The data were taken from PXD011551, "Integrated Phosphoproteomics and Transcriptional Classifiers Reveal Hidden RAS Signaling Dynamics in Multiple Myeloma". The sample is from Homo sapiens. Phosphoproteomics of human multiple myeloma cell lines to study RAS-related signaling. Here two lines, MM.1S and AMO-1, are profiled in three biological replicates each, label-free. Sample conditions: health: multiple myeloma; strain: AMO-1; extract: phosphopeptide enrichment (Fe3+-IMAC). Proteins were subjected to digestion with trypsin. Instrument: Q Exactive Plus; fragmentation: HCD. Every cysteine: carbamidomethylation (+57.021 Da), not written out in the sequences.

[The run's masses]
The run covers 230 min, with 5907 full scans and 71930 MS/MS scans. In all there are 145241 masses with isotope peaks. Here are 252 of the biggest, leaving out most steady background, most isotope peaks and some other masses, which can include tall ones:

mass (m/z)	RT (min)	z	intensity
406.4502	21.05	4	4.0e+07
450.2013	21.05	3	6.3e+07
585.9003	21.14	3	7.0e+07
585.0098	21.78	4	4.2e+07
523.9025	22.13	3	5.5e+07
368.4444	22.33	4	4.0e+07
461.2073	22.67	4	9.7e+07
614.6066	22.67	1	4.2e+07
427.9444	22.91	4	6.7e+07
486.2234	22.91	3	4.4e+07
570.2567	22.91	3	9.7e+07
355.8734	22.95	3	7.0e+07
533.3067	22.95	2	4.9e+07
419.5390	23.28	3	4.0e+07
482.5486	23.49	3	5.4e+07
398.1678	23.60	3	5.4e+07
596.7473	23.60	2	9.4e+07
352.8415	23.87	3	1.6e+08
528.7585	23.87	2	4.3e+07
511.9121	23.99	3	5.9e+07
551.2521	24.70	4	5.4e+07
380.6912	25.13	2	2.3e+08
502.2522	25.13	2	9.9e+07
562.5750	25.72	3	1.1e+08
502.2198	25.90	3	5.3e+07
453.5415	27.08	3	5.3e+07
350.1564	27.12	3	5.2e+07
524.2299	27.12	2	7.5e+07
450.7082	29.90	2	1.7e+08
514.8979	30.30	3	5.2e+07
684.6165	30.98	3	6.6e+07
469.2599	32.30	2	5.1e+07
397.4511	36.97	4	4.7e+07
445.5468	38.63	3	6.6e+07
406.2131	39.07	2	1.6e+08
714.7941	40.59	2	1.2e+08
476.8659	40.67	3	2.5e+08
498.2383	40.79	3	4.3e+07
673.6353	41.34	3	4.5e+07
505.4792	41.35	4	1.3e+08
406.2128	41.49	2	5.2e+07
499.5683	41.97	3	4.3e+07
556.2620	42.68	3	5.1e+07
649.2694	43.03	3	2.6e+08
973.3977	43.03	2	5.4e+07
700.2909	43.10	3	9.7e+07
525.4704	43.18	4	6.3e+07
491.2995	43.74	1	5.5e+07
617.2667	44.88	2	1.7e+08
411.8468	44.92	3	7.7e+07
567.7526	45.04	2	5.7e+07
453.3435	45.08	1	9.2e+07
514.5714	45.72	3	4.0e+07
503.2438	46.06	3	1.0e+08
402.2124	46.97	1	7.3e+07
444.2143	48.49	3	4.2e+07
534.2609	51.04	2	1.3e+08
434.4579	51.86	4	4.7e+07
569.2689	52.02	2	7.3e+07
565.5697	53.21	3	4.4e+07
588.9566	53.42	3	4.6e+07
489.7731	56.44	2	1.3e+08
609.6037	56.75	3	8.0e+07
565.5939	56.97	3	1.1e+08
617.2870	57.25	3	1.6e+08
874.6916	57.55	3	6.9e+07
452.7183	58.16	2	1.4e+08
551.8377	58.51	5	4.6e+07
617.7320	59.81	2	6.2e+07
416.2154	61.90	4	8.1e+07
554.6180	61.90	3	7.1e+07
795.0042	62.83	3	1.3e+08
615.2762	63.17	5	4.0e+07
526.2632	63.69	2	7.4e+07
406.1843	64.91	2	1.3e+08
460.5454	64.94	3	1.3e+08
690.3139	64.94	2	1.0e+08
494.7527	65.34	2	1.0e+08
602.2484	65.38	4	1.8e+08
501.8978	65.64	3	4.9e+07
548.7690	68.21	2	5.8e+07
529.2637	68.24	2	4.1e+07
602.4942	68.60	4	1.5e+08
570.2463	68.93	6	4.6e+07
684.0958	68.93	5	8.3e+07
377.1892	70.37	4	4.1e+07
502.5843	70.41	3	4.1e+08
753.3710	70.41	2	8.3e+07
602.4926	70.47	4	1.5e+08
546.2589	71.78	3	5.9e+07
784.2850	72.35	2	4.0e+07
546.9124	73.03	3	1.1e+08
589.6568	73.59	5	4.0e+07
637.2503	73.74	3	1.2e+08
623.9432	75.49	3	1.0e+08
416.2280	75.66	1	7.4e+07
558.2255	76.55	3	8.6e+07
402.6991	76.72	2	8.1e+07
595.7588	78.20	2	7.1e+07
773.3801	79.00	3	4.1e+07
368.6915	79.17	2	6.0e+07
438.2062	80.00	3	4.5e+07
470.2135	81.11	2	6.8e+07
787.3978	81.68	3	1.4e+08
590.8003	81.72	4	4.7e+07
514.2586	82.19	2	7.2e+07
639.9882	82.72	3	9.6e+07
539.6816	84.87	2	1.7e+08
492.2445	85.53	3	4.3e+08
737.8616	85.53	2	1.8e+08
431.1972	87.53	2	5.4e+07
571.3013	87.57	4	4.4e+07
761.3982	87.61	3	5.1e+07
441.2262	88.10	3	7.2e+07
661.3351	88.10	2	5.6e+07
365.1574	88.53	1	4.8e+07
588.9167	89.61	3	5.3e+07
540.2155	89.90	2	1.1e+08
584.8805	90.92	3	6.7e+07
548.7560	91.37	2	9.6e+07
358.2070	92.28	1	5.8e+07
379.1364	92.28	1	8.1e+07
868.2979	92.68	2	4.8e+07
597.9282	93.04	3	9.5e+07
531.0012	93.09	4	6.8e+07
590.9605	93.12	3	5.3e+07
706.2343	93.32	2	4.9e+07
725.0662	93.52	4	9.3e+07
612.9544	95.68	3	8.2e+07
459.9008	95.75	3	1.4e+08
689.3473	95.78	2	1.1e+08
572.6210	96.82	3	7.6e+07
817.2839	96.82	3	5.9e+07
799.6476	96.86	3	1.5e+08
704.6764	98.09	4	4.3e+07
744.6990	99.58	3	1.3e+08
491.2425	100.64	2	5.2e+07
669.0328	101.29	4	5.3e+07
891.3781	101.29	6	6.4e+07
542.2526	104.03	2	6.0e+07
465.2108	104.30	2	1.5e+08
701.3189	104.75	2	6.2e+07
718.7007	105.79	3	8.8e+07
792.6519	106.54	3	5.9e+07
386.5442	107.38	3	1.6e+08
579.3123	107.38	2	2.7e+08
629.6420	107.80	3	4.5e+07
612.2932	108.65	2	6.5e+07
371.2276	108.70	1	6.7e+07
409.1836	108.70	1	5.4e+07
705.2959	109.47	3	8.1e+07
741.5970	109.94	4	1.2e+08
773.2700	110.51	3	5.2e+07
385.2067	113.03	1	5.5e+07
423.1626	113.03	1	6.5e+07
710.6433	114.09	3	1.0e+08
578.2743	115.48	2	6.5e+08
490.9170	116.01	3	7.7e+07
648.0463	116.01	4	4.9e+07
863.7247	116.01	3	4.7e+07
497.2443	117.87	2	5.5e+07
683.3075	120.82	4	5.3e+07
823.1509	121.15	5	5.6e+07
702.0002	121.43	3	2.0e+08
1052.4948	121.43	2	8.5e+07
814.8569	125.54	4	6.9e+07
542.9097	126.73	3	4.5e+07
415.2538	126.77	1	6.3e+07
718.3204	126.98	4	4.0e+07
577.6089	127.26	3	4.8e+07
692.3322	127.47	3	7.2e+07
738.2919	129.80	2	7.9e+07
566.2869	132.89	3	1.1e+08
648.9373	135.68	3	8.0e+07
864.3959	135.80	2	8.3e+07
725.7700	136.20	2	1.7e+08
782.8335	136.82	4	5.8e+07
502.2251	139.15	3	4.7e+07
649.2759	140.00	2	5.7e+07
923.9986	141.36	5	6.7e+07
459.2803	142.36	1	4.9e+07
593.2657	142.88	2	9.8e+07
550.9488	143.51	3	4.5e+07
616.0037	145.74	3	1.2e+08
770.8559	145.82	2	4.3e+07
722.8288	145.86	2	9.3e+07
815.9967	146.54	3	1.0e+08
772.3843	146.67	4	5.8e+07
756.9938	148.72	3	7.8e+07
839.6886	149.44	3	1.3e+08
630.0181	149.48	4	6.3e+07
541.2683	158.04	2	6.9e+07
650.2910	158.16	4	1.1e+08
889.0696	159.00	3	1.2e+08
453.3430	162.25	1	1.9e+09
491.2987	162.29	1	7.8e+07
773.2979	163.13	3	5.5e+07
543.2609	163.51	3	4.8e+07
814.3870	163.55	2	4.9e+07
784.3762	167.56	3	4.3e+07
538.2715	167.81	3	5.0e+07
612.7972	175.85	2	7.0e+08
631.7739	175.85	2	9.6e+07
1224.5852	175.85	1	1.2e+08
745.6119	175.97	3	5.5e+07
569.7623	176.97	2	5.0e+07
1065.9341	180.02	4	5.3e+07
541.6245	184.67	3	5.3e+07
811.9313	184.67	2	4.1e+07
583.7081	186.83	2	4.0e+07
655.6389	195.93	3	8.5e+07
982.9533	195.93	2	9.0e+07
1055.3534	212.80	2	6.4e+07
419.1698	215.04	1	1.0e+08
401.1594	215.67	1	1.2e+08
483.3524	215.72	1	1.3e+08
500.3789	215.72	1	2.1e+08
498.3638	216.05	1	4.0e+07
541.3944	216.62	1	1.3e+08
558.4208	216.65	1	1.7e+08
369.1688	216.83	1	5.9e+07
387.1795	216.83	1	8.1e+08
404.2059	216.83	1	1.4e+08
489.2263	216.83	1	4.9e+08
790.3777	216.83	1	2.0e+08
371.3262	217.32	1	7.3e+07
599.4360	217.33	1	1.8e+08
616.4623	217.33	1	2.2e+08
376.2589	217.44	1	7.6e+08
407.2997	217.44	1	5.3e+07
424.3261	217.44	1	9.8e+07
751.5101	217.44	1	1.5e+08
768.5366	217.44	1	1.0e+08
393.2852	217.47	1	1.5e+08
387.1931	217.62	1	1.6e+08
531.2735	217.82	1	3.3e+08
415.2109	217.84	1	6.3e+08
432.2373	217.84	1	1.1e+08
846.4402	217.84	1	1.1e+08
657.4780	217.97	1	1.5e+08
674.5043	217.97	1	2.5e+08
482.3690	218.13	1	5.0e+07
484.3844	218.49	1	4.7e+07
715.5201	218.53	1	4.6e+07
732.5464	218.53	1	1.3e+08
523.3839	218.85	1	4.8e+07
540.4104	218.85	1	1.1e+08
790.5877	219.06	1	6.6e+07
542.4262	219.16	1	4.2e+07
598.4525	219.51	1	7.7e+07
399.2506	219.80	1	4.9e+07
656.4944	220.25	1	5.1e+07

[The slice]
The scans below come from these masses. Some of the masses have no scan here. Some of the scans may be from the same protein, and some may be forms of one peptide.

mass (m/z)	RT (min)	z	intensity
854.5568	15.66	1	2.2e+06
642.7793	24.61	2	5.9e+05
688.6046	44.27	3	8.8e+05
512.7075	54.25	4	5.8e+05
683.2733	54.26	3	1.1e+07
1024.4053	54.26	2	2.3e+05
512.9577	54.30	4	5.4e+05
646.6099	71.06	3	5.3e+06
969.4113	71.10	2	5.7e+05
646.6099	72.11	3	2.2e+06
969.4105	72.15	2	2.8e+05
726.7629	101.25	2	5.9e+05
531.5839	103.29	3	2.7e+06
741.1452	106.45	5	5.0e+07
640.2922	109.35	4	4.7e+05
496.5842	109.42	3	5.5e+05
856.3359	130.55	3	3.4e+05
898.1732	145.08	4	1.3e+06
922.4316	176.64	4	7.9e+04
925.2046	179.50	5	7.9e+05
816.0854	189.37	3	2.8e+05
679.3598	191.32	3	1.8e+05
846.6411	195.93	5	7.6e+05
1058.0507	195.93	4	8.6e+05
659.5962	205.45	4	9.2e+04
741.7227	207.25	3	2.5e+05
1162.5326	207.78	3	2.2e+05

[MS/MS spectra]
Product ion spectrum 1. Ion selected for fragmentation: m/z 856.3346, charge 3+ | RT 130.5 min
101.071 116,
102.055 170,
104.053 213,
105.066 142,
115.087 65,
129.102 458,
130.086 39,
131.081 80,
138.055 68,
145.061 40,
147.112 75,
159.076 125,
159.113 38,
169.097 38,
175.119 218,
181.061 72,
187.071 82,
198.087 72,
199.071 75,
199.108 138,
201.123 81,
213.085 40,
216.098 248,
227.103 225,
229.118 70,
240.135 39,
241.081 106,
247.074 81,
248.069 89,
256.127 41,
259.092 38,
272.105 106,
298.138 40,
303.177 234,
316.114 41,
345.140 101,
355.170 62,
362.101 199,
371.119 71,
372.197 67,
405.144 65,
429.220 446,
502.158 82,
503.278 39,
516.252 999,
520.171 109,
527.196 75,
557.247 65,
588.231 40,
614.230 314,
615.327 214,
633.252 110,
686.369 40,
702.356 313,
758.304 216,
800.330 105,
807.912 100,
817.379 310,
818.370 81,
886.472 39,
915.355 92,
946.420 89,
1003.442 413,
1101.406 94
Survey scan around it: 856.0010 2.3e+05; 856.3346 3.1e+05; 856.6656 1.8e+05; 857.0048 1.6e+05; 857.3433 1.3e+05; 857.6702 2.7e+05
Matched peaks: 175.119 -> y1 +R; 303.177 -> y2 +Q; 527.196 -> y4 +GS(ph); 614.230 -> y5 +S; 800.330 -> y7 +SV; 915.355 -> y8 +D; 159.076 -> b2 +GT; 405.144 -> b4 +MD; 520.171 -> b5 +D; 633.252 -> b6 +I; 372.197 -> y3-H3PO4; 429.220 -> y4-H3PO4; 516.252 -> y5-H3PO4; 702.356 -> y7-H3PO4; 817.379 -> y8-H3PO4; 946.420 -> y9-H3PO4; 1003.442 -> y10-H3PO4; 272.105 -> b3-H2O; 502.158 -> b5-H2O; 131.081 -> a2; 145.061 -> int GS; 187.071 -> int EG; 198.087 -> int SQ-H2O; 201.123 -> int IS; 216.098 -> int SQ; 229.118 -> int DI; 241.081 -> int EE-H2O; 247.074 -> int MD; 259.092 -> int EE; 316.114 -> int EEG; 345.140 -> int SQE; 362.101 -> int MDD; 101.071 -> imm(Q); 102.055 -> imm(E); 104.053 -> imm(M)
Peptide call: GTMDDISQEEGSSQGEDSVSGS(ph)QR selected as M+1
Confidence: 95%

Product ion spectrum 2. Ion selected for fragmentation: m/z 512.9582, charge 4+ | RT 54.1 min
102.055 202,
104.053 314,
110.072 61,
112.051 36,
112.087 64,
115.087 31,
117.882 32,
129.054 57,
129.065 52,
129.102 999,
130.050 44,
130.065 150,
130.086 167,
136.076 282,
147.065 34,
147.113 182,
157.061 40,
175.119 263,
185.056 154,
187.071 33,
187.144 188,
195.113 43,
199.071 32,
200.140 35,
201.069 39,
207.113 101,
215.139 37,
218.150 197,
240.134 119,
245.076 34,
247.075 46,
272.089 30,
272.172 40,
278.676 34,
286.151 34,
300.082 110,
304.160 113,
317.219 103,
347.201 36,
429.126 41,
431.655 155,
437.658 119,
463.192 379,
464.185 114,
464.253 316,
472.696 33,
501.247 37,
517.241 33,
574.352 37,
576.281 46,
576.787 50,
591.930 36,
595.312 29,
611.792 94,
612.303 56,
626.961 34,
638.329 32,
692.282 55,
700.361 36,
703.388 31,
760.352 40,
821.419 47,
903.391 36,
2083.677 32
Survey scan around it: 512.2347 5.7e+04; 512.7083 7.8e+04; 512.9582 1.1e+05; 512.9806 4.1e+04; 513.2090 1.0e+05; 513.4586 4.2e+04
Matched peaks: 147.113 -> y1 +K; 218.150 -> y2 +A; 317.219 -> y3 +V; 574.352 -> y5 +EK; 703.388 -> y6 +E; 638.329 -> y11²⁺; 760.352 -> y13²⁺ +ED; 247.075 -> b2 +MD; 129.102 -> y1-H2O; 130.086 -> y1-NH3; 200.140 -> y2-H2O; 278.676 -> y5-H2O²⁺; 501.247 -> y9-NH3²⁺; 102.055 -> imm(E); 104.053 -> imm(M)
Peptide call: MDS(ph)DEDEKEGEEEKVAK selected as M+1
Confidence: 99%

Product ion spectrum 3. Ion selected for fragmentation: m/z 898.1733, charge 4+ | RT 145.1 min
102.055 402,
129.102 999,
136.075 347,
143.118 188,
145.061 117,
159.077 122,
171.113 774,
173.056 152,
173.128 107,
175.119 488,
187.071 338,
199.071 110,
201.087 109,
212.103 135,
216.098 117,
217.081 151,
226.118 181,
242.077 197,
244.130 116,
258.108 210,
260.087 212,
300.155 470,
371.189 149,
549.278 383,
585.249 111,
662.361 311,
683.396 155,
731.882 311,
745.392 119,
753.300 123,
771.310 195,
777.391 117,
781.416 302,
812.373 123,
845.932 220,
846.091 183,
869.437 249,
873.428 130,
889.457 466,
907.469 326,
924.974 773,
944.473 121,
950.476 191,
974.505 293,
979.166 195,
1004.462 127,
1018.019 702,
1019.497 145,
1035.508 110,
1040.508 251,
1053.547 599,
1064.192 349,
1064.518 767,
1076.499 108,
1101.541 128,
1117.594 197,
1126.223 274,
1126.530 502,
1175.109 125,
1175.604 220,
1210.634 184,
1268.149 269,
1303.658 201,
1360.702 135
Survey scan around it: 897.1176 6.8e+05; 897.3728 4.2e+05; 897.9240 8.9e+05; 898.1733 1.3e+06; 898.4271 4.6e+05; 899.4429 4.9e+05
Matched peaks: 175.119 -> y1 +R; 683.396 -> y6; 731.882 -> y14²⁺; 781.416 -> y15²⁺ +V; 845.932 -> y16²⁺ +E; 889.457 -> y17²⁺ +S; 924.974 -> y18²⁺ +A; 974.505 -> y19²⁺ +V; 1018.019 -> y20²⁺ +S; 1053.547 -> y21²⁺ +A; 1117.594 -> y22²⁺ +K; 745.392 -> y22³⁺; 1175.109 -> y23²⁺ +D; 1210.634 -> y24²⁺ +A; 1268.149 -> y25²⁺ +D; 1303.658 -> y26²⁺ +A; 869.437 -> y26³⁺; 171.113 -> b2 +LG; 300.155 -> b3 +E; 371.189 -> b4 +A; 771.310 -> b8-H3PO4; 143.118 -> a2; 159.077 -> int AS; 187.071 -> int GE; 199.071 -> int SE-H2O; 201.087 -> int EA; 217.081 -> int SE; 244.130 -> int DK; 258.108 -> int GEA; 102.055 -> imm(E); 1175.604 -> y23²⁺+i
Peptide call: LGEASDS(ph)ELADADKASVASEVSTTSSTSKPPTGRR selected as M+2
Confidence: 70%
Close rivals: LGEAS(ph)DSELADADKASVASEVSTTSSTSKPPTGRR selected as M+2, 25%
Positional isomers that this scan does not fully resolve.

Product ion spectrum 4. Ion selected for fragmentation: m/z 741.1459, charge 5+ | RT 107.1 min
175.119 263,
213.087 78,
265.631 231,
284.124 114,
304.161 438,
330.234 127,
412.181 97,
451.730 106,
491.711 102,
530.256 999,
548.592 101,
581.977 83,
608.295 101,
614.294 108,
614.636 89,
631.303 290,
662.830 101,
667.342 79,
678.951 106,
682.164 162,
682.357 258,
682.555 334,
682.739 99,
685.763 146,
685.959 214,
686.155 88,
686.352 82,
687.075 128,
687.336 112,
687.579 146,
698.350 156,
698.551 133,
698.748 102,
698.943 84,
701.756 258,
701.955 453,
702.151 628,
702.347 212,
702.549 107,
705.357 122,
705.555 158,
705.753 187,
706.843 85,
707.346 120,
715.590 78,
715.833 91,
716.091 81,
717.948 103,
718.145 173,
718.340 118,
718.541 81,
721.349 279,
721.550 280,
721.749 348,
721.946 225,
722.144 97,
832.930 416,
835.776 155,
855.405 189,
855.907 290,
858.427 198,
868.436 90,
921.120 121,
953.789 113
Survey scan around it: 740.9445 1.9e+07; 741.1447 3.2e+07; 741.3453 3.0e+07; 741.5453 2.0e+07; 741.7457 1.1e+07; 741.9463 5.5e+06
Matched peaks: no ion series assigned
Peptide call: unassigned

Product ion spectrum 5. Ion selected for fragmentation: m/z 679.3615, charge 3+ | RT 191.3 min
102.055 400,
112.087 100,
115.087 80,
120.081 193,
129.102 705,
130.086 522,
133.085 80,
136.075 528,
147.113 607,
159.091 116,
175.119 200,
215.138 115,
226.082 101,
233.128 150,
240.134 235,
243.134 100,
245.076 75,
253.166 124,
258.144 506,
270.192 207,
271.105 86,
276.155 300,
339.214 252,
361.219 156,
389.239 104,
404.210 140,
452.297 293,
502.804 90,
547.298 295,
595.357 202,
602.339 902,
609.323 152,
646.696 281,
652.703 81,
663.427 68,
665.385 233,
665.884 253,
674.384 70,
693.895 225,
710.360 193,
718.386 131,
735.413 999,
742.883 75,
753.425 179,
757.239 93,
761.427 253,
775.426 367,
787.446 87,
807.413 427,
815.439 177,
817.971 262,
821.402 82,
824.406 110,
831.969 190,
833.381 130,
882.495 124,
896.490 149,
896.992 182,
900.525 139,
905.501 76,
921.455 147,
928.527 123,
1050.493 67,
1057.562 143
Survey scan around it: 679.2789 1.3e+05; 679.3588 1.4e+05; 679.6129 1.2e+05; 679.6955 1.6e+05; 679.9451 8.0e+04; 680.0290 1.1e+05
Matched peaks: 147.113 -> y1 +K; 276.155 -> y2 +E; 389.239 -> y3 +L; 609.323 -> y5 +GY; 821.402 -> y7 +PD; 602.339 -> y10²⁺ +IRI; 270.192 -> b2 +RL; 742.883 -> b13²⁺; 129.102 -> y1-H2O; 130.086 -> y1-NH3; 258.144 -> y2-H2O; 253.166 -> b2-NH3; 339.214 -> b3-H3PO4; 452.297 -> b4-H3PO4; 735.413 -> b7-H3PO4; 502.804 -> b9-H3PO4²⁺; 665.385 -> b12-H3PO4²⁺; 693.895 -> b13-H3PO4²⁺; 775.426 -> b14-H3PO4²⁺; 831.969 -> b15-H3PO4²⁺; 896.490 -> b16-H3PO4²⁺; 646.696 -> p-H3PO4³⁺; 215.138 -> int LE-CO; 243.134 -> int LE; 102.055 -> imm(E); 112.087 -> imm(R-NH3); 136.075 -> imm(Y); 665.884 -> b12-H3PO4²⁺+i; 896.992 -> b16-H3PO4²⁺+i
Peptide call: RLS(ph)LPADIRIPDGYLEK
Confidence: 99%

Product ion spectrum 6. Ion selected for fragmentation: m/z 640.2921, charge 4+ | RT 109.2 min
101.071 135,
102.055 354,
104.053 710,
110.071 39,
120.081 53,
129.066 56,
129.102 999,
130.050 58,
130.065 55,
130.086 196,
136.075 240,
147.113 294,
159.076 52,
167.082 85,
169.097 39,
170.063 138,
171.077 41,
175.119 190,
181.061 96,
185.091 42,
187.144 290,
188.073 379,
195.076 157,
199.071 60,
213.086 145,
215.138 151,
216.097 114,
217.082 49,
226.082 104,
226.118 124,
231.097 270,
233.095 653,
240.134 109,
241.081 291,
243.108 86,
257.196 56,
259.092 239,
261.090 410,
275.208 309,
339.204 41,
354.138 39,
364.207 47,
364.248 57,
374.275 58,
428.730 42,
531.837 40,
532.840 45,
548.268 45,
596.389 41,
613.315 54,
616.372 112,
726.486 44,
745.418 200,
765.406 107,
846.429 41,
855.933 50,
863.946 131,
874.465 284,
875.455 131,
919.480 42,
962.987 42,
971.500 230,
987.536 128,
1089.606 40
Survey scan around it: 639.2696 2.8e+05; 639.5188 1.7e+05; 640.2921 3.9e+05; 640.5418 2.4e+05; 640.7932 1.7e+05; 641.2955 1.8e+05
Matched peaks: 147.113 -> y1 +K; 275.208 -> y2 +K; 374.275 -> y3 +V; 616.372 -> y5 +NQ; 745.418 -> y6 +E; 874.465 -> y7 +E; 987.536 -> y8 +L; 765.406 -> y13²⁺; 261.090 -> b2 +ME; 129.102 -> y1-H2O; 130.086 -> y1-NH3; 257.196 -> y2-H2O; 364.207 -> y6-H2O²⁺; 428.730 -> y7-H2O²⁺; 863.946 -> y15-H3PO4²⁺; 971.500 -> y17-H3PO4²⁺; 233.095 -> a2; 101.071 -> imm(Q); 102.055 -> imm(E); 104.053 -> imm(M)
Peptide call: MEEESQS(ph)QGRDLTLEENQVKK
Confidence: 70%
Close rivals: MEEES(ph)QSQGRDLTLEENQVKK, 15%; MEEESQSQGRDLT(ph)LEENQVKK, 10%
Positional isomers that this scan does not fully resolve.

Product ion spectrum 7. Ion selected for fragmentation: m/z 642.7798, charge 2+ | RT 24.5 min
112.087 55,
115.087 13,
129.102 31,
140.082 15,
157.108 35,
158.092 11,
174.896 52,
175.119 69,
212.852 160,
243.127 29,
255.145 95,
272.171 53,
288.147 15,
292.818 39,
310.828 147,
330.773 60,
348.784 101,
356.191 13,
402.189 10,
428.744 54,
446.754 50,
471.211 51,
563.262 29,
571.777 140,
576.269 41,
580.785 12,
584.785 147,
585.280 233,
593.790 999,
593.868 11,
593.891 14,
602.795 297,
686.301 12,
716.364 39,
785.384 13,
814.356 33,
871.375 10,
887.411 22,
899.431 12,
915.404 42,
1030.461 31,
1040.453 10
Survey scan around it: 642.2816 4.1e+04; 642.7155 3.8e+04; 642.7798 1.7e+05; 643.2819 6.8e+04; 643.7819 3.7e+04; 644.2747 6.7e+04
Matched peaks: 175.119 -> y1 +R; 272.171 -> y2 +P; 716.364 -> y7; 288.147 -> b2 +RM; 402.189 -> b3 +N; 157.108 -> y1-H2O; 158.092 -> y1-NH3; 255.145 -> y2-NH3; 356.191 -> y3-NH3; 785.384 -> y8-H3PO4; 899.431 -> y9-H3PO4; 1030.461 -> y10-H3PO4; 471.211 -> b4-H3PO4; 686.301 -> b7-H3PO4; 814.356 -> b8-H3PO4; 915.404 -> b9-H3PO4; 593.790 -> p-H3PO4²⁺; 112.087 -> imm(R-NH3)
Peptide call: RMNS(ph)TGGQTPR
Confidence: 98%

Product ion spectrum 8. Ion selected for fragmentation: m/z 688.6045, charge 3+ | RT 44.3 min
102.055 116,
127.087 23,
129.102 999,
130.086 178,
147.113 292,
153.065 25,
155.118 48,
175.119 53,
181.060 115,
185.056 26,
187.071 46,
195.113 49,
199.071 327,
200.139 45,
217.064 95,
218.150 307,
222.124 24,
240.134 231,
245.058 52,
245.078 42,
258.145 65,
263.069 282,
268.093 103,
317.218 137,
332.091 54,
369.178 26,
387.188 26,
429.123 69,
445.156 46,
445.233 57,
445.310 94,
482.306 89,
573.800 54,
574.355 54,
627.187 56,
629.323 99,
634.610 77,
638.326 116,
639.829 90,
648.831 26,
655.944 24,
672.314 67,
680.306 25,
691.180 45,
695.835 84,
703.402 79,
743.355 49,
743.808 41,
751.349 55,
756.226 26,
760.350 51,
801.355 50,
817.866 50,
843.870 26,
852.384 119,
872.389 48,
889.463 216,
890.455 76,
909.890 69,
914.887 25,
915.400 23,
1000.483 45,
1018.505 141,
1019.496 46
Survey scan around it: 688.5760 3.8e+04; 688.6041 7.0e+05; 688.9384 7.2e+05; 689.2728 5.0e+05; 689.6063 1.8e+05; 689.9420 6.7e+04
Matched peaks: 147.113 -> y1 +K; 218.150 -> y2 +A; 317.218 -> y3 +V; 445.310 -> y4 +K; 574.355 -> y5 +E; 703.402 -> y6 +E; 889.463 -> y8 +GE; 445.233 -> y8²⁺; 1018.505 -> y9 +E; 573.800 -> y10²⁺ +K; 638.326 -> y11²⁺ +E; 695.835 -> y12²⁺ +D; 760.350 -> y13²⁺ +E; 817.866 -> y14²⁺ +D; 263.069 -> b2 +M(ox)D; 129.102 -> y1-H2O; 130.086 -> y1-NH3; 200.139 -> y2-H2O; 1000.483 -> y9-H2O; 629.323 -> y11-H2O²⁺; 751.349 -> y13-H2O²⁺; 852.384 -> y15-H3PO4²⁺; 909.890 -> y16-H3PO4²⁺; 199.071 -> b2-CH4SO; 245.058 -> b2-H2O; 332.091 -> b3-H3PO4; 691.180 -> b6-H3PO4; 655.944 -> p-H3PO4³⁺; 187.071 -> int EG; 240.134 -> int EK-H2O; 245.078 -> int DE; 258.145 -> int EK; 369.178 -> int EKE-H2O; 387.188 -> int EKE; 445.156 -> int EGEE; 102.055 -> imm(E)
Peptide call: M(ox)DS(ph)DEDEKEGEEEKVAK
Confidence: 99%

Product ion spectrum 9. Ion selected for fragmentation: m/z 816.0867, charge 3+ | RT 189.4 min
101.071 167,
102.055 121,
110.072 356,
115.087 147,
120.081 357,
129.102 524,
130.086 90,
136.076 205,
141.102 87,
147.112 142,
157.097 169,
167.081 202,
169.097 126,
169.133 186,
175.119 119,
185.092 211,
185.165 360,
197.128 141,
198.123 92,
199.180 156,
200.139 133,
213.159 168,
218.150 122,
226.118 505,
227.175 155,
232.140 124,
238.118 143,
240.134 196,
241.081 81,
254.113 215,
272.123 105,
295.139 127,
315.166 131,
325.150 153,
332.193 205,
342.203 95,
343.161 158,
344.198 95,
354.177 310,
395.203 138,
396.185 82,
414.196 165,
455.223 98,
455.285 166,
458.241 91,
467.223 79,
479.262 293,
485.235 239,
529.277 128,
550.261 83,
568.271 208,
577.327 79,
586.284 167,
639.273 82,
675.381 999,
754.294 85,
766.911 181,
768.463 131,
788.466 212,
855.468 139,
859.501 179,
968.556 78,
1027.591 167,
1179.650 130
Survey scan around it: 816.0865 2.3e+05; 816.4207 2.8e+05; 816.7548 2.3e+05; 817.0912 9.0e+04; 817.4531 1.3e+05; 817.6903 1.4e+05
Matched peaks: 147.112 -> y1 +K; 218.150 -> y2 +A; 332.193 -> y3 +N; 479.262 -> y4 +F; 240.134 -> y4²⁺; 675.381 -> y6 +PV; 788.466 -> y7 +L; 859.501 -> y8 +A; 1027.591 -> y10 +PA; 213.159 -> b2 +VL; 129.102 -> y1-H2O; 130.086 -> y1-NH3; 200.139 -> y2-H2O; 315.166 -> y3-NH3; 185.165 -> a2; 254.113 -> int PSS-H2O; 272.123 -> int PSS; 343.161 -> int PSSA; 344.198 -> int PVF; 354.177 -> int PQQ; 414.196 -> int PSSAA; 455.223 -> int TPQQ; 458.241 -> int PVFN; 485.235 -> int PSSAAA; 529.277 -> int PVFNA; 101.071 -> imm(Q); 120.081 -> imm(F)
Peptide call: VLPSSAAATPQQTS(ph)PAALPVFNAK
Confidence: 65%
Close rivals: VLPSSAAATPQQT(ph)SPAALPVFNAK, 15%; VLPSSAAAT(ph)PQQTSPAALPVFNAK, 5%
Positional isomers that this scan does not fully resolve.

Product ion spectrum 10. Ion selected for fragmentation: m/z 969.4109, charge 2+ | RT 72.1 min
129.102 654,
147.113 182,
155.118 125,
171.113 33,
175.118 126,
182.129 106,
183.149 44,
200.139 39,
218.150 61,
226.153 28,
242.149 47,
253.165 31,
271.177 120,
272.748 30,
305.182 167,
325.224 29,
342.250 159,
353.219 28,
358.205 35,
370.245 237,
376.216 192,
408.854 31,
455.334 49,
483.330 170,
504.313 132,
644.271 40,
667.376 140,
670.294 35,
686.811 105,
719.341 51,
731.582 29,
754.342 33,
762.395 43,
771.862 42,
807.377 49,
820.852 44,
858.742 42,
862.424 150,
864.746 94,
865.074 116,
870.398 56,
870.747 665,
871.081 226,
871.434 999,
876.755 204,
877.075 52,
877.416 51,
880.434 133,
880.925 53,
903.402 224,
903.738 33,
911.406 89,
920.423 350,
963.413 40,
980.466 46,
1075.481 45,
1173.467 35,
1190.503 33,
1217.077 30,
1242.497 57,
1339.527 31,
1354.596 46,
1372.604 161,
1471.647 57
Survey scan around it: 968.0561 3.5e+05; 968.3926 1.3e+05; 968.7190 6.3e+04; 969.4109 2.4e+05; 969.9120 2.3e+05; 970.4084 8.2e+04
Matched peaks: 147.113 -> y1 +K; 218.150 -> y2 +A; 305.182 -> y3 +S; 376.216 -> y4 +A; 504.313 -> y5 +K; 762.395 -> y7 +EE; 1173.467 -> y10 +S(ph)ED; 200.139 -> b2 +KA; 271.177 -> b3 +A; 370.245 -> b4 +V; 483.330 -> b5 +L; 129.102 -> y1-H2O; 358.205 -> y4-H2O; 1075.481 -> y10-H3PO4; 820.852 -> y15-H3PO4²⁺; 182.129 -> b2-H2O; 253.165 -> b3-H2O; 353.219 -> b4-NH3; 667.376 -> b7-H3PO4; 963.413 -> b9-H3PO4; 342.250 -> a4; 455.334 -> a5; 920.423 -> p-H3PO4²⁺; 242.149 -> int AAV
Peptide call: KAAVLS(ph)DS(ph)EDEEKASAK
Confidence: 99%

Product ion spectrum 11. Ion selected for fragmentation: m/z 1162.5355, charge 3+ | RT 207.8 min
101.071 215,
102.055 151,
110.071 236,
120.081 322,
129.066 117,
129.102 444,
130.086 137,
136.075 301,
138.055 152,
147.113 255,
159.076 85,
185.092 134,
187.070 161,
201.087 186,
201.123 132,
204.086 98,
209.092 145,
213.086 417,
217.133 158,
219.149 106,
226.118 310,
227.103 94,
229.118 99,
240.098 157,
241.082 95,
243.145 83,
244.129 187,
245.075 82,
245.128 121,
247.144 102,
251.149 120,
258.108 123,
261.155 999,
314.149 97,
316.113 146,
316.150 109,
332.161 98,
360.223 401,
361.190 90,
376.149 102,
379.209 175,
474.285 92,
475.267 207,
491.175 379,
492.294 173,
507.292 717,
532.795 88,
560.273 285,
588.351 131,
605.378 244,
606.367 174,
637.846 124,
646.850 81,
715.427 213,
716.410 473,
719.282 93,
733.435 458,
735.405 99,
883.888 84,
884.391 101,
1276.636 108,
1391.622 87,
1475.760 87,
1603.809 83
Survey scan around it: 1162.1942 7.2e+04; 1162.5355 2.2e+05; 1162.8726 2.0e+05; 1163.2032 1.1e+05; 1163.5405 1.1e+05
Matched peaks: 147.113 -> y1 +K; 261.155 -> y2 +N; 360.223 -> y3 +V; 507.292 -> y4 +F; 606.367 -> y5 +V; 735.405 -> y6 +E; 492.294 -> b4; 605.378 -> b5 +I; 733.435 -> b6 +Q; 532.795 -> b9²⁺ +PFS; 646.850 -> b11²⁺ +LD; 129.102 -> y1-H2O; 130.086 -> y1-NH3; 243.145 -> y2-H2O; 244.129 -> y2-NH3; 1391.622 -> y12-H3PO4; 883.888 -> y15-H3PO4²⁺; 474.285 -> b4-H2O; 475.267 -> b4-NH3; 588.351 -> b5-NH3; 715.427 -> b6-H2O; 716.410 -> b6-NH3; 637.846 -> b11-H2O²⁺; 1475.760 -> b13-NH3; 1603.809 -> b14-NH3; 101.071 -> a1; 159.076 -> int DA-CO; 185.092 -> int PD-CO; 187.070 -> int DA; 201.087 -> int AE; 201.123 -> int SL; 213.086 -> int PD; 217.133 -> int PF-CO; 219.149 -> int VF-CO; 226.118 -> int QP; 229.118 -> int LD; 240.098 -> int EQ-H2O; 245.075 -> int ED; 245.128 -> int PF; 247.144 -> int VF; 251.149 -> int IH; 258.108 -> int EQ; 314.149 -> int PFS-H2O; 316.113 -> int DAE; 316.150 -> int SLD; 332.161 -> int PFS; 376.149 -> int PDY; 379.209 -> int HIQ; 491.175 -> int PDYD; 560.273 -> int PFSLD; 102.055 -> imm(E); 110.071 -> imm(H); 120.081 -> imm(F); 136.075 -> imm(Y); 884.391 -> y15-H3PO4²⁺+i
Peptide call: QLIHIQPFSLDAEQPDYDLDS(ph)EDEVFVNK selected as M+1
Confidence: 90%

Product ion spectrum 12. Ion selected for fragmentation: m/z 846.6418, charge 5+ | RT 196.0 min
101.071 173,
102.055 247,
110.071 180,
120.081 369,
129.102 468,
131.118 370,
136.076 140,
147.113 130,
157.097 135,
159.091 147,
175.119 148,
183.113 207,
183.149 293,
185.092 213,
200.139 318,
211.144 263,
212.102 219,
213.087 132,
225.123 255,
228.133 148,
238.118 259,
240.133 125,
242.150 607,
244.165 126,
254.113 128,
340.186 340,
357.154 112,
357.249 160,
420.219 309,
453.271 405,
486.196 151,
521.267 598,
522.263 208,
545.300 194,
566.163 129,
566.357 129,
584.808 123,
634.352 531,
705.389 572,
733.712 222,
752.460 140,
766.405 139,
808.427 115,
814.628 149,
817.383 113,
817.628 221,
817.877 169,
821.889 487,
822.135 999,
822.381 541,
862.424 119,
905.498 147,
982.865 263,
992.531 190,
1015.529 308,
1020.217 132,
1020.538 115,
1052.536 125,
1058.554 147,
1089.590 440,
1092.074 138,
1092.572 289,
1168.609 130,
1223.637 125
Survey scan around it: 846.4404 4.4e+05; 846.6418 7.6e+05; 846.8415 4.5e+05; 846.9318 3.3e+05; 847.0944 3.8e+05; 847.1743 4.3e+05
Matched peaks: 175.119 -> y1 +R; 420.219 -> y4 +SAS; 521.267 -> y5 +T; 634.352 -> y6 +L; 705.389 -> y7 +A; 905.498 -> y9 +SL; 992.531 -> y10 +S; 1089.590 -> y11 +P; 545.300 -> y11²⁺; 1092.074 -> y21²⁺; 101.071 -> a1; 340.186 -> int PIE; 453.271 -> int IPIE; 566.357 -> int PIELI; 102.055 -> imm(E); 110.071 -> imm(H); 120.081 -> imm(F); 1092.572 -> y21²⁺+i
Peptide call: QGSFTIEKPS(ph)PNIPIELIPHINKQTSSTPSSLALTSASR selected as M+2
Confidence: 35%
Close rivals: QGS(ph)FTIEKPSPNIPIELIPHINKQTSSTPSSLALTSASR selected as M+2, 10%; QGSFT(ph)IEKPSPNIPIELIPHINKQTSSTPSSLALTSASR selected as M+2, 10%
Positional isomers that this scan does not fully resolve.

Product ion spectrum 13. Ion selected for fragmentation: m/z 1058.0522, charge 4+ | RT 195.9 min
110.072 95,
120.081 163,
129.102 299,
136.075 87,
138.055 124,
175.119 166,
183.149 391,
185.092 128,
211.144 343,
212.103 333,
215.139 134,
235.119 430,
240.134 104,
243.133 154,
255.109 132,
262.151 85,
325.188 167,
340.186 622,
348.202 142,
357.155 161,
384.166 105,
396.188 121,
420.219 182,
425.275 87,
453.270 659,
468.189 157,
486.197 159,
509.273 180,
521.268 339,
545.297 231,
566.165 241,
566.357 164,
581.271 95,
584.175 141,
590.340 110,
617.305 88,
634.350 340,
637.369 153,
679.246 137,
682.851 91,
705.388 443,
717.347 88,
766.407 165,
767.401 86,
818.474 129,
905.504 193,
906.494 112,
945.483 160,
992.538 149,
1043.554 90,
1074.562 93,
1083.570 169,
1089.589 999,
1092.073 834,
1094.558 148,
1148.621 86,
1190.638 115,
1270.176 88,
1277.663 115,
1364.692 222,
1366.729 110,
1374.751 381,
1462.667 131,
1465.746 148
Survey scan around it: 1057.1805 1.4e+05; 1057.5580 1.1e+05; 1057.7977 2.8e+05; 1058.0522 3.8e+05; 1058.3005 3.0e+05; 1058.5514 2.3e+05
Matched peaks: 175.119 -> y1 +R; 262.151 -> y2 +S; 420.219 -> y4 +SA; 521.268 -> y5 +T; 634.350 -> y6 +L; 705.388 -> y7 +A; 818.474 -> y8 +L; 905.504 -> y9 +S; 992.538 -> y10 +S; 1089.589 -> y11 +P; 545.297 -> y11²⁺; 1190.638 -> y12 +T; 1277.663 -> y13 +S; 1364.692 -> y14 +S; 682.851 -> y14²⁺; 1465.746 -> y15 +T; 1043.554 -> y20²⁺; 1092.073 -> y21²⁺ +P; 1148.621 -> y22²⁺ +I; 1374.751 -> y26²⁺; 1083.570 -> y21-NH3²⁺; 255.109 -> b3-H3PO4; 584.175 -> b5-NH3; 1462.667 -> b13-NH3; 183.149 -> int IP-CO; 185.092 -> int PS; 211.144 -> int IP; 212.103 -> int PN; 215.139 -> int TI; 235.119 -> int PH; 243.133 -> int IE; 325.188 -> int PNI; 340.186 -> int PIE; 348.202 -> int IPH; 396.188 -> int PSPN; 453.270 -> int IPIE; 509.273 -> int PSPNI; 566.357 -> int PIELI; 590.340 -> int PHINK; 110.072 -> imm(H); 120.081 -> imm(F)
Peptide call: QGS(ph)FTIEKPSPNIPIELIPHINKQTSSTPSSLALTSASR selected as M+2
Confidence: 80%
Close rivals: QGSFTIEKPS(ph)PNIPIELIPHINKQTSSTPSSLALTSASR selected as M+2, 10%; QGSFT(ph)IEKPSPNIPIELIPHINKQTSSTPSSLALTSASR selected as M+2, 5%
Positional isomers that this scan does not fully resolve.

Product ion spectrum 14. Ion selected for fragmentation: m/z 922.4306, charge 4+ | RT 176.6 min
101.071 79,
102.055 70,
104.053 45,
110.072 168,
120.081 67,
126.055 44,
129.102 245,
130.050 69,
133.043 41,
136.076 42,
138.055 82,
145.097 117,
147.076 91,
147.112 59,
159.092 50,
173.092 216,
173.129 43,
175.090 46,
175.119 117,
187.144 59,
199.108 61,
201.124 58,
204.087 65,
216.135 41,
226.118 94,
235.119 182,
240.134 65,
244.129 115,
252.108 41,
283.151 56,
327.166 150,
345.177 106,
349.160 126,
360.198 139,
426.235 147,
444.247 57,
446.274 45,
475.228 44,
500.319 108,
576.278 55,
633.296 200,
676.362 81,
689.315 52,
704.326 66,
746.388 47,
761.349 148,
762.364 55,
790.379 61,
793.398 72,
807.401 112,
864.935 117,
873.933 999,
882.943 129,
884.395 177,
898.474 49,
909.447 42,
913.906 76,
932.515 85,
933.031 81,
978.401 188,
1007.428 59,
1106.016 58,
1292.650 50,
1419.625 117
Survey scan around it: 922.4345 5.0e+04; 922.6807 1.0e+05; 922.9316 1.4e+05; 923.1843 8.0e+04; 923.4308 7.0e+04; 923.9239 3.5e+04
Matched peaks: 175.119 -> y1 +R; 360.198 -> y3 +AN; 475.228 -> y4 +D; 576.278 -> y5 +T; 633.296 -> y6 +G; 704.326 -> y7 +A; 761.349 -> y8 +G; 978.401 -> y10 +GC; 1419.625 -> y15; 884.395 -> y18²⁺ +PHN; 1106.016 -> y23²⁺; 173.092 -> b2 +TA; 244.129 -> b3 +A; 345.177 -> b4 +T; 444.247 -> b5 +V; 689.315 -> b12²⁺; 226.118 -> b3-H2O; 327.166 -> b4-H2O; 426.235 -> b5-H2O; 145.097 -> a2; 216.135 -> a3; 349.160 -> int PHN; 101.071 -> imm(Q); 102.055 -> imm(E); 110.072 -> imm(H); 120.081 -> imm(F); 133.043 -> imm(C(cam))
Peptide call: TAATVFSKS(ph)FEQVSGVTVPHNPSSAVGCGAGTDANR
Confidence: 50%
Close rivals: TAATVFS(ph)KSFEQVSGVTVPHNPSSAVGCGAGTDANR, 30%
Positional isomers that this scan does not fully resolve.

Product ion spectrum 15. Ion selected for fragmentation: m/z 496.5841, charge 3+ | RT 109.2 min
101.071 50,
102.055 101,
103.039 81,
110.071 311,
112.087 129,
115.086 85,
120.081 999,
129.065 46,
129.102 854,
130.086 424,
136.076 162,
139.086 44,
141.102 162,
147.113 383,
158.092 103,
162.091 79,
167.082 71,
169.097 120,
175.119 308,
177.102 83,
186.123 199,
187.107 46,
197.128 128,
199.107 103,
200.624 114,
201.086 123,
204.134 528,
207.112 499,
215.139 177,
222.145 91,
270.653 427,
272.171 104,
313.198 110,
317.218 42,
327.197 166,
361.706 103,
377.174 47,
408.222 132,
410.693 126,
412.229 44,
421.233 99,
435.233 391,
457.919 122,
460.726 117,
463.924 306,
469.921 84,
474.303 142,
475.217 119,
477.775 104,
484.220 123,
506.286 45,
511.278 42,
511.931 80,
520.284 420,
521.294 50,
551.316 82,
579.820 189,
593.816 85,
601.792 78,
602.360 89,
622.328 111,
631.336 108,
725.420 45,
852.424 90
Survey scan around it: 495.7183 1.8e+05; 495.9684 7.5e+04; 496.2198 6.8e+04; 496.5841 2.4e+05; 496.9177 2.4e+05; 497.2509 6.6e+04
Matched peaks: 147.113 -> y1 +K; 204.134 -> y2 +G; 408.222 -> y4 +GF; 200.624 -> b3²⁺ +SRR; 484.220 -> b8²⁺; 129.102 -> y1-H2O; 130.086 -> y1-NH3; 186.123 -> y2-H2O; 187.107 -> y2-NH3; 270.653 -> b5-H3PO4²⁺; 327.197 -> b6-H3PO4²⁺; 410.693 -> b7-H2O²⁺; 435.233 -> b8-H3PO4²⁺; 475.217 -> b8-H2O²⁺; 520.284 -> b10-H3PO4²⁺; 593.816 -> b11-H3PO4²⁺; 622.328 -> b12-H3PO4²⁺; 463.924 -> p-H3PO4³⁺; 102.055 -> imm(E); 112.087 -> imm(R-NH3); 120.081 -> imm(F)
Peptide call: SRRAS(ph)LSEIGFGK
Confidence: 80%
Close rivals: S(ph)RRASLSEIGFGK, 20%
Positional isomers that this scan does not fully resolve.

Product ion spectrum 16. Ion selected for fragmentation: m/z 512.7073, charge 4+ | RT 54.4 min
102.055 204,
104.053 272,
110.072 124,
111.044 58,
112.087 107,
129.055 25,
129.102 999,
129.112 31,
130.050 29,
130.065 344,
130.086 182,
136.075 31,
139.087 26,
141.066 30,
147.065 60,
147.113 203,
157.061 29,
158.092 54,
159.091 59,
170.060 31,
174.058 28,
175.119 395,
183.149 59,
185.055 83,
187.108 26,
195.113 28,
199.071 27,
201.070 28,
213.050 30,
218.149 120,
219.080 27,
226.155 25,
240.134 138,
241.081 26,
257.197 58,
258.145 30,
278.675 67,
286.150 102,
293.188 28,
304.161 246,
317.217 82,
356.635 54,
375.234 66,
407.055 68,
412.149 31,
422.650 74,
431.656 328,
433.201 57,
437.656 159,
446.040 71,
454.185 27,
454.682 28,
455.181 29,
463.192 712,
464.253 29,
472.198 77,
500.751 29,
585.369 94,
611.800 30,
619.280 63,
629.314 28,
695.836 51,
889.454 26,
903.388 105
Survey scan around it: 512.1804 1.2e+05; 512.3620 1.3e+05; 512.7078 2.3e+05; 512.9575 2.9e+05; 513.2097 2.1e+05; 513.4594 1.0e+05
Against scan 8, the neutral mass is about 15.99 Da lighter. Shared peaks include that scan's y1, y2, y3, y8 and y12²⁺.
Matched peaks: 147.113 -> y1 +K; 218.149 -> y2 +A; 317.217 -> y3 +V; 889.454 -> y8; 695.836 -> y12²⁺; 129.102 -> y1-H2O; 130.086 -> y1-NH3; 278.675 -> y5-H2O²⁺; 500.751 -> y9-H2O²⁺; 629.314 -> y11-H2O²⁺; 219.080 -> a2; 102.055 -> imm(E); 104.053 -> imm(M)
Peptide call: MDS(ph)DEDEKEGEEEKVAK
Confidence: 90%

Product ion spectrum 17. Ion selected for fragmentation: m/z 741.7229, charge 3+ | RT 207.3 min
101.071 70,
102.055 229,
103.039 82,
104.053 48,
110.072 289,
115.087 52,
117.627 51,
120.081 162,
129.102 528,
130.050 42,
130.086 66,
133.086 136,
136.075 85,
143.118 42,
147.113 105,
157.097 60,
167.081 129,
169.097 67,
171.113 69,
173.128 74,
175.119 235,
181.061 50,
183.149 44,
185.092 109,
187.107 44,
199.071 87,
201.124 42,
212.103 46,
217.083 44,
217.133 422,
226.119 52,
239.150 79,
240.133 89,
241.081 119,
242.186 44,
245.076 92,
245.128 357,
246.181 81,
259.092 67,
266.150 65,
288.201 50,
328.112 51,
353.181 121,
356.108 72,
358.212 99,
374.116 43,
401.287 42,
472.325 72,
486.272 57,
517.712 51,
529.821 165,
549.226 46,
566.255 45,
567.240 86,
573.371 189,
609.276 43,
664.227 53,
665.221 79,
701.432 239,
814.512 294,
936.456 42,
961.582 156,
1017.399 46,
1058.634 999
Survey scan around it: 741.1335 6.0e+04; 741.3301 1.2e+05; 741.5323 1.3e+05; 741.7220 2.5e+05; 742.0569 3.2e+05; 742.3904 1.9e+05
Matched peaks: 175.119 -> y1 +R; 288.201 -> y2 +L; 401.287 -> y3 +L; 472.325 -> y4 +A; 573.371 -> y5 +T; 701.432 -> y6 +Q; 814.512 -> y7 +L; 961.582 -> y8 +F; 1058.634 -> y9 +P; 529.821 -> y9²⁺; 239.150 -> b2-H2O; 240.133 -> b2-NH3; 120.081 -> b2-H2O²⁺; 664.227 -> b5-H2O; 665.221 -> b5-NH3; 517.712 -> b9-H2O²⁺; 101.071 -> a1; 358.212 -> int IPF; 486.272 -> int PFLQ; 102.055 -> imm(E)
Peptide call: QKS(ph)EEPSVSIPFLQTALLR
Confidence: 75%
Close rivals: QKSEEPS(ph)VSIPFLQTALLR, 10%; QKSEEPSVS(ph)IPFLQTALLR, 10%
Positional isomers that this scan does not fully resolve.

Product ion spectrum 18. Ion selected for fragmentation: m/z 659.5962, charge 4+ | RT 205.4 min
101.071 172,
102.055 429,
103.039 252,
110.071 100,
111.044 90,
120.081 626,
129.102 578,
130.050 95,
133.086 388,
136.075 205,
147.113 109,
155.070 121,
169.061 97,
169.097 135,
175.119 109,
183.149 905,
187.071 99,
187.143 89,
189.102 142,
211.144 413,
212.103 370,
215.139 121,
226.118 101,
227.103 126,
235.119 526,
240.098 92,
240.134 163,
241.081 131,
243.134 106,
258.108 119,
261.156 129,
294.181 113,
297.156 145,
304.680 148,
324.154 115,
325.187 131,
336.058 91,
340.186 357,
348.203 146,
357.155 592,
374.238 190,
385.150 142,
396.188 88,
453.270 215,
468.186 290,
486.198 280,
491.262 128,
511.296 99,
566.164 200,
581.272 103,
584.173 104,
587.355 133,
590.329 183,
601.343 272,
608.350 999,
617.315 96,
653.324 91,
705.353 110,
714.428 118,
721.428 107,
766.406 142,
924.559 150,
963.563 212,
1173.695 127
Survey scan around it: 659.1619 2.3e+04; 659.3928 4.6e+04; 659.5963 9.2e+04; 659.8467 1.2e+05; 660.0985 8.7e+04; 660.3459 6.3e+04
Matched peaks: 147.113 -> y1 +K; 261.156 -> y2 +N; 374.238 -> y3 +I; 511.296 -> y4 +H; 608.350 -> y5 +P; 304.680 -> y5²⁺; 721.428 -> y6 +I; 963.563 -> y8 +EL; 1173.695 -> y10 +PI; 587.355 -> y10²⁺; 169.061 -> b2 +(pyro)-QG; 336.058 -> b3 +S(ph); 584.173 -> b5 +FT; 129.102 -> y1-H2O; 385.150 -> b4-H3PO4; 486.198 -> b5-H3PO4; 566.164 -> b5-H2O; 325.187 -> int PNI; 340.186 -> int PIE; 348.203 -> int IPH; 396.188 -> int PSPN; 453.270 -> int IPIE; 101.071 -> imm(Q); 102.055 -> imm(E); 110.071 -> imm(H); 120.081 -> imm(F)
Peptide call: (pyro)-QGS(ph)FTIEKPSPNIPIELIPHINK
Confidence: 95%

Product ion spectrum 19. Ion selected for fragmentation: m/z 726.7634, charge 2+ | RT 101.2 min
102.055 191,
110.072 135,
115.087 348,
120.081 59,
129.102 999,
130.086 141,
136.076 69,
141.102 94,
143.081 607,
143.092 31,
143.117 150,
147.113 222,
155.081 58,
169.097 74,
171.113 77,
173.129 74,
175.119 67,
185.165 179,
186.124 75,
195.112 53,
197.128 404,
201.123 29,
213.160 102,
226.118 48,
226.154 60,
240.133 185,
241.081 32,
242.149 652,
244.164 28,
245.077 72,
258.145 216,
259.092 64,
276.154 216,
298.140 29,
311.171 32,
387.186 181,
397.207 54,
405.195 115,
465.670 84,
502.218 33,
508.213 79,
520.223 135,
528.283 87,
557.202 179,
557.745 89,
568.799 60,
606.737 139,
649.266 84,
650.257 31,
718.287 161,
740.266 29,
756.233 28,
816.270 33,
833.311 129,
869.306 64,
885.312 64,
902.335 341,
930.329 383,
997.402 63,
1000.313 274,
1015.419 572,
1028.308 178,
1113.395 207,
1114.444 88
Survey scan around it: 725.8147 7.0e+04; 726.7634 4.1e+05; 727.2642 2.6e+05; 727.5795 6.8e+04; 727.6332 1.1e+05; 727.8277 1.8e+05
Matched peaks: 147.113 -> y1 +K; 276.154 -> y2 +E; 405.195 -> y3 +E; 520.223 -> y4 +D; 649.266 -> y5 +E; 816.270 -> y6 +S(ph); 143.081 -> b2 +AA; 242.149 -> b3 +V; 129.102 -> y1-H2O; 130.086 -> y1-NH3; 258.145 -> y2-H2O; 387.186 -> y3-H2O; 502.218 -> y4-H2O; 718.287 -> y6-H3PO4; 833.311 -> y7-H3PO4; 1000.313 -> y8-H3PO4; 1113.395 -> y9-H3PO4; 557.202 -> y9-H3PO4²⁺; 606.737 -> y10-H3PO4²⁺; 115.087 -> a2; 143.117 -> int AV-CO; 171.113 -> int AV; 185.165 -> int VL-CO; 213.160 -> int VL; 241.081 -> int EE-H2O; 245.077 -> int ED; 259.092 -> int EE; 102.055 -> imm(E)
Peptide call: AAVLS(ph)DS(ph)EDEEK
Confidence: 99%

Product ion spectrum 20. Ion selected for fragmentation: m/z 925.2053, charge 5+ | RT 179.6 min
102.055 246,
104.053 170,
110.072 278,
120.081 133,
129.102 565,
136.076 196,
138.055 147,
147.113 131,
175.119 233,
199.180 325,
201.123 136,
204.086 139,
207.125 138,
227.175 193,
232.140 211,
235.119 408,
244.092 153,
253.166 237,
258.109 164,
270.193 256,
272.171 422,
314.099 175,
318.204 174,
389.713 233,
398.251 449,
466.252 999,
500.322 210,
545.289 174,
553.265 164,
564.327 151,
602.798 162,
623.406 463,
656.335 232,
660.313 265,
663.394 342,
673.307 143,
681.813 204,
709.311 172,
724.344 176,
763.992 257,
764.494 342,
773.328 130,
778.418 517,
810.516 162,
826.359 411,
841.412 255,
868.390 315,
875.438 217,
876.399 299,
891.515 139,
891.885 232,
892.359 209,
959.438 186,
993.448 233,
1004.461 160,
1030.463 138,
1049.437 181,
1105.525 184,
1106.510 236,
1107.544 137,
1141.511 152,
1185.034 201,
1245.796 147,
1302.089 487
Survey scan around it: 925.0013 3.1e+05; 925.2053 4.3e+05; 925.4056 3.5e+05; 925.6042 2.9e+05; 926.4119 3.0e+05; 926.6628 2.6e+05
Matched peaks: 175.119 -> y1 +R; 232.140 -> y2 +G; 466.252 -> y4 +PH; 841.412 -> y7 +SCK; 1004.461 -> y8 +Y; 1105.525 -> y9 +T; 553.265 -> y9²⁺; 681.813 -> y11²⁺ +QE; 826.359 -> y14²⁺ +SSD; 891.885 -> y15²⁺ +M; 1049.437 -> y18²⁺ +SDI; 1141.511 -> y20²⁺ +AI; 1185.034 -> y21²⁺ +S; 1302.089 -> y23²⁺ +PH; 868.390 -> y23³⁺; 959.438 -> y26³⁺ +SSV; 270.193 -> b2 +IR; 398.251 -> b3 +Q; 876.399 -> b7; 673.307 -> y11-NH3²⁺; 253.166 -> b2-NH3; 564.327 -> b5-H3PO4; 663.394 -> b6-H3PO4; 778.418 -> b7-H3PO4; 389.713 -> b7-H3PO4²⁺; 891.515 -> b8-H3PO4; 709.311 -> b12-H3PO4²⁺; 773.328 -> b13-H3PO4²⁺; 201.123 -> int IS; 207.125 -> int PH-CO; 235.119 -> int PH; 244.092 -> int DQ; 258.109 -> int QE; 102.055 -> imm(E); 104.053 -> imm(M); 110.072 -> imm(H); 136.076 -> imm(Y)
Peptide call: IRQPS(ph)VDLT(ph)DDDQTSSVPHSAISDIMSSDQETYSCKPHGR selected as M+2
Confidence: 30%
Close rivals: IRQPS(ph)VDLTDDDQTS(ph)SVPHSAISDIMSSDQETYSCKPHGR selected as M+2, 30%; IRQPS(ph)VDLTDDDQTSS(ph)VPHSAISDIMSSDQETYSCKPHGR selected as M+2, 20%; IRQPS(ph)VDLTDDDQT(ph)SSVPHSAISDIMSSDQETYSCKPHGR selected as M+2, 15%
Positional isomers that this scan does not fully resolve.

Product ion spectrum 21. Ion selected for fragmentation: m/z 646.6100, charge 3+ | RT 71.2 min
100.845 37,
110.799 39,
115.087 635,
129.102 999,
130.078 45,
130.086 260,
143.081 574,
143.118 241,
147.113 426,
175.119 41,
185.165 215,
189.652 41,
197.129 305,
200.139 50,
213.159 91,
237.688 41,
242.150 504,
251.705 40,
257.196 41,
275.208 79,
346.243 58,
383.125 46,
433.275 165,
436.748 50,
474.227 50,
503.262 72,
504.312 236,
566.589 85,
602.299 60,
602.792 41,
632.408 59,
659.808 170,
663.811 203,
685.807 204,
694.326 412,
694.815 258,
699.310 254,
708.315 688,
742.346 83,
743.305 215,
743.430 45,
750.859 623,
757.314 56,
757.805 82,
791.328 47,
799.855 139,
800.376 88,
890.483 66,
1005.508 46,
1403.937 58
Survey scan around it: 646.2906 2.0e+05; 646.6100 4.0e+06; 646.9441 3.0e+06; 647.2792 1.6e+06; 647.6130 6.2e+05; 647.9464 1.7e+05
Against scan 19, this peptide measures about 485.30 Da heavier. Shared peaks include that scan's b2, b3 and y1. Moved by the same mass: that scan's y3 to 890.483 (y8 here), y4 to 1005.508 (y9 here).
Matched peaks: 147.113 -> y1 +K; 275.208 -> y2 +K; 346.243 -> y3 +A; 433.275 -> y4 +S; 504.312 -> y5 +A; 632.408 -> y6 +K; 890.483 -> y8 +EE; 1005.508 -> y9 +D; 503.262 -> y9²⁺; 143.081 -> b2 +AA; 242.150 -> b3 +V; 129.102 -> y1-H2O; 130.086 -> y1-NH3; 257.196 -> y2-H2O; 743.430 -> y7-H2O; 436.748 -> y8-H2O²⁺; 602.299 -> y11-H3PO4²⁺; 659.808 -> y12-H3PO4²⁺; 743.305 -> y13-H3PO4²⁺; 799.855 -> y14-H3PO4²⁺; 115.087 -> a2; 185.165 -> int VL-CO; 200.139 -> int KA; 213.159 -> int VL
Peptide call: AAVLS(ph)DS(ph)EDEEKASAKK
Confidence: 99%

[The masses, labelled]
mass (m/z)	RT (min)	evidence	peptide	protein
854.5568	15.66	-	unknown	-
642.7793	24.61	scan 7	RMNS(ph)TGGQTPR	IWS1
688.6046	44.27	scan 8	M(ox)DS(ph)DEDEKEGEEEKVAK	IWS1
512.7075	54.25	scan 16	MDS(ph)DEDEKEGEEEKVAK	IWS1
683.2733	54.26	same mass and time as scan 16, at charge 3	MDS(ph)DEDEKEGEEEKVAK	IWS1
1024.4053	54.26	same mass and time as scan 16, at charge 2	MDS(ph)DEDEKEGEEEKVAK	IWS1
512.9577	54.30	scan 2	MDS(ph)DEDEKEGEEEKVAK selected as M+1	IWS1
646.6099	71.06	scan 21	AAVLS(ph)DS(ph)EDEEKASAKK	IWS1
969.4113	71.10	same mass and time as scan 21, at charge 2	AAVLS(ph)DS(ph)EDEEKASAKK	IWS1
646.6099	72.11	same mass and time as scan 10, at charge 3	KAAVLS(ph)DS(ph)EDEEKASAK	IWS1
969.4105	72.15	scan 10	KAAVLS(ph)DS(ph)EDEEKASAK	IWS1
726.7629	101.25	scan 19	AAVLS(ph)DS(ph)EDEEK	IWS1
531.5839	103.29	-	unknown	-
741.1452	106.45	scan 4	unknown	-
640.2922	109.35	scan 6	MEEESQS(ph)QGRDLTLEENQVKK (site uncertain)	SMC1A
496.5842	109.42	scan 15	SRRAS(ph)LSEIGFGK (site uncertain)	CDK17
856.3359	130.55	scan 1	GTMDDISQEEGSSQGEDSVSGS(ph)QR selected as M+1	SMC1A
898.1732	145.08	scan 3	LGEASDS(ph)ELADADKASVASEVSTTSSTSKPPTGRR selected as M+2 (site uncertain)	CEP170
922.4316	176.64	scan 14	TAATVFSKS(ph)FEQVSGVTVPHNPSSAVGCGAGTDANR (site uncertain)	HYCC1
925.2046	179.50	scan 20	IRQPS(ph)VDLT(ph)DDDQTSSVPHSAISDIMSSDQETYSCKPHGR selected as M+2 (site uncertain)	CEP170
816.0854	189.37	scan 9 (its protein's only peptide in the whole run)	VLPSSAAATPQQTS(ph)PAALPVFNAK (site uncertain)	EPC1 (rests on one peptide)
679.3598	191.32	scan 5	RLS(ph)LPADIRIPDGYLEK	CDK17
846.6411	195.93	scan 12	QGSFTIEKPS(ph)PNIPIELIPHINKQTSSTPSSLALTSASR selected as M+2 (only a guess)	CEP170, if the peptide is right
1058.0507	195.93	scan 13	QGS(ph)FTIEKPSPNIPIELIPHINKQTSSTPSSLALTSASR selected as M+2 (site uncertain)	CEP170
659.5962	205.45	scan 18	(pyro)-QGS(ph)FTIEKPSPNIPIELIPHINK	CEP170
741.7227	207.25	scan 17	QKS(ph)EEPSVSIPFLQTALLR (site uncertain)	CEP170
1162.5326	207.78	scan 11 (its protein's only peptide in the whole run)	QLIHIQPFSLDAEQPDYDLDS(ph)EDEVFVNK selected as M+1	EPC1 (rests on one peptide)

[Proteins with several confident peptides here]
- Scans 1 and 6: 2 peptides of Structural maintenance of chromosomes protein 1A (SMC1A, Q14683). These scans cover residues 354-374 and 945-968 of its 1233 residues.
- Scans 2, 7, 8, 10, 16, 19 and 21: 5 peptides of Protein IWS1 homolog (IWS1, Q96ST2). These scans cover residues 375-391, 393-410 and 717-727 of its 819 residues.
- Scans 3, 13, 17, 18 and 20: 5 peptides of Centrosomal protein of 170 kDa (CEP170, Q5SW79). These scans cover residues 444-462, 836-874, 1015-1054 and 1108-1142 of its 1584 residues. Scan 12 may belong here too.
- Scans 5 and 15: 2 peptides of Cyclin-dependent kinase 17 (CDK17, Q00537). These scans cover residues 144-160 and 176-188 of its 523 residues.
- Scans 9 and 11: 2 peptides of Enhancer of polycomb homolog 1 (EPC1, Q9H2F5). These scans cover residues 99-127 and 344-367 of its 836 residues.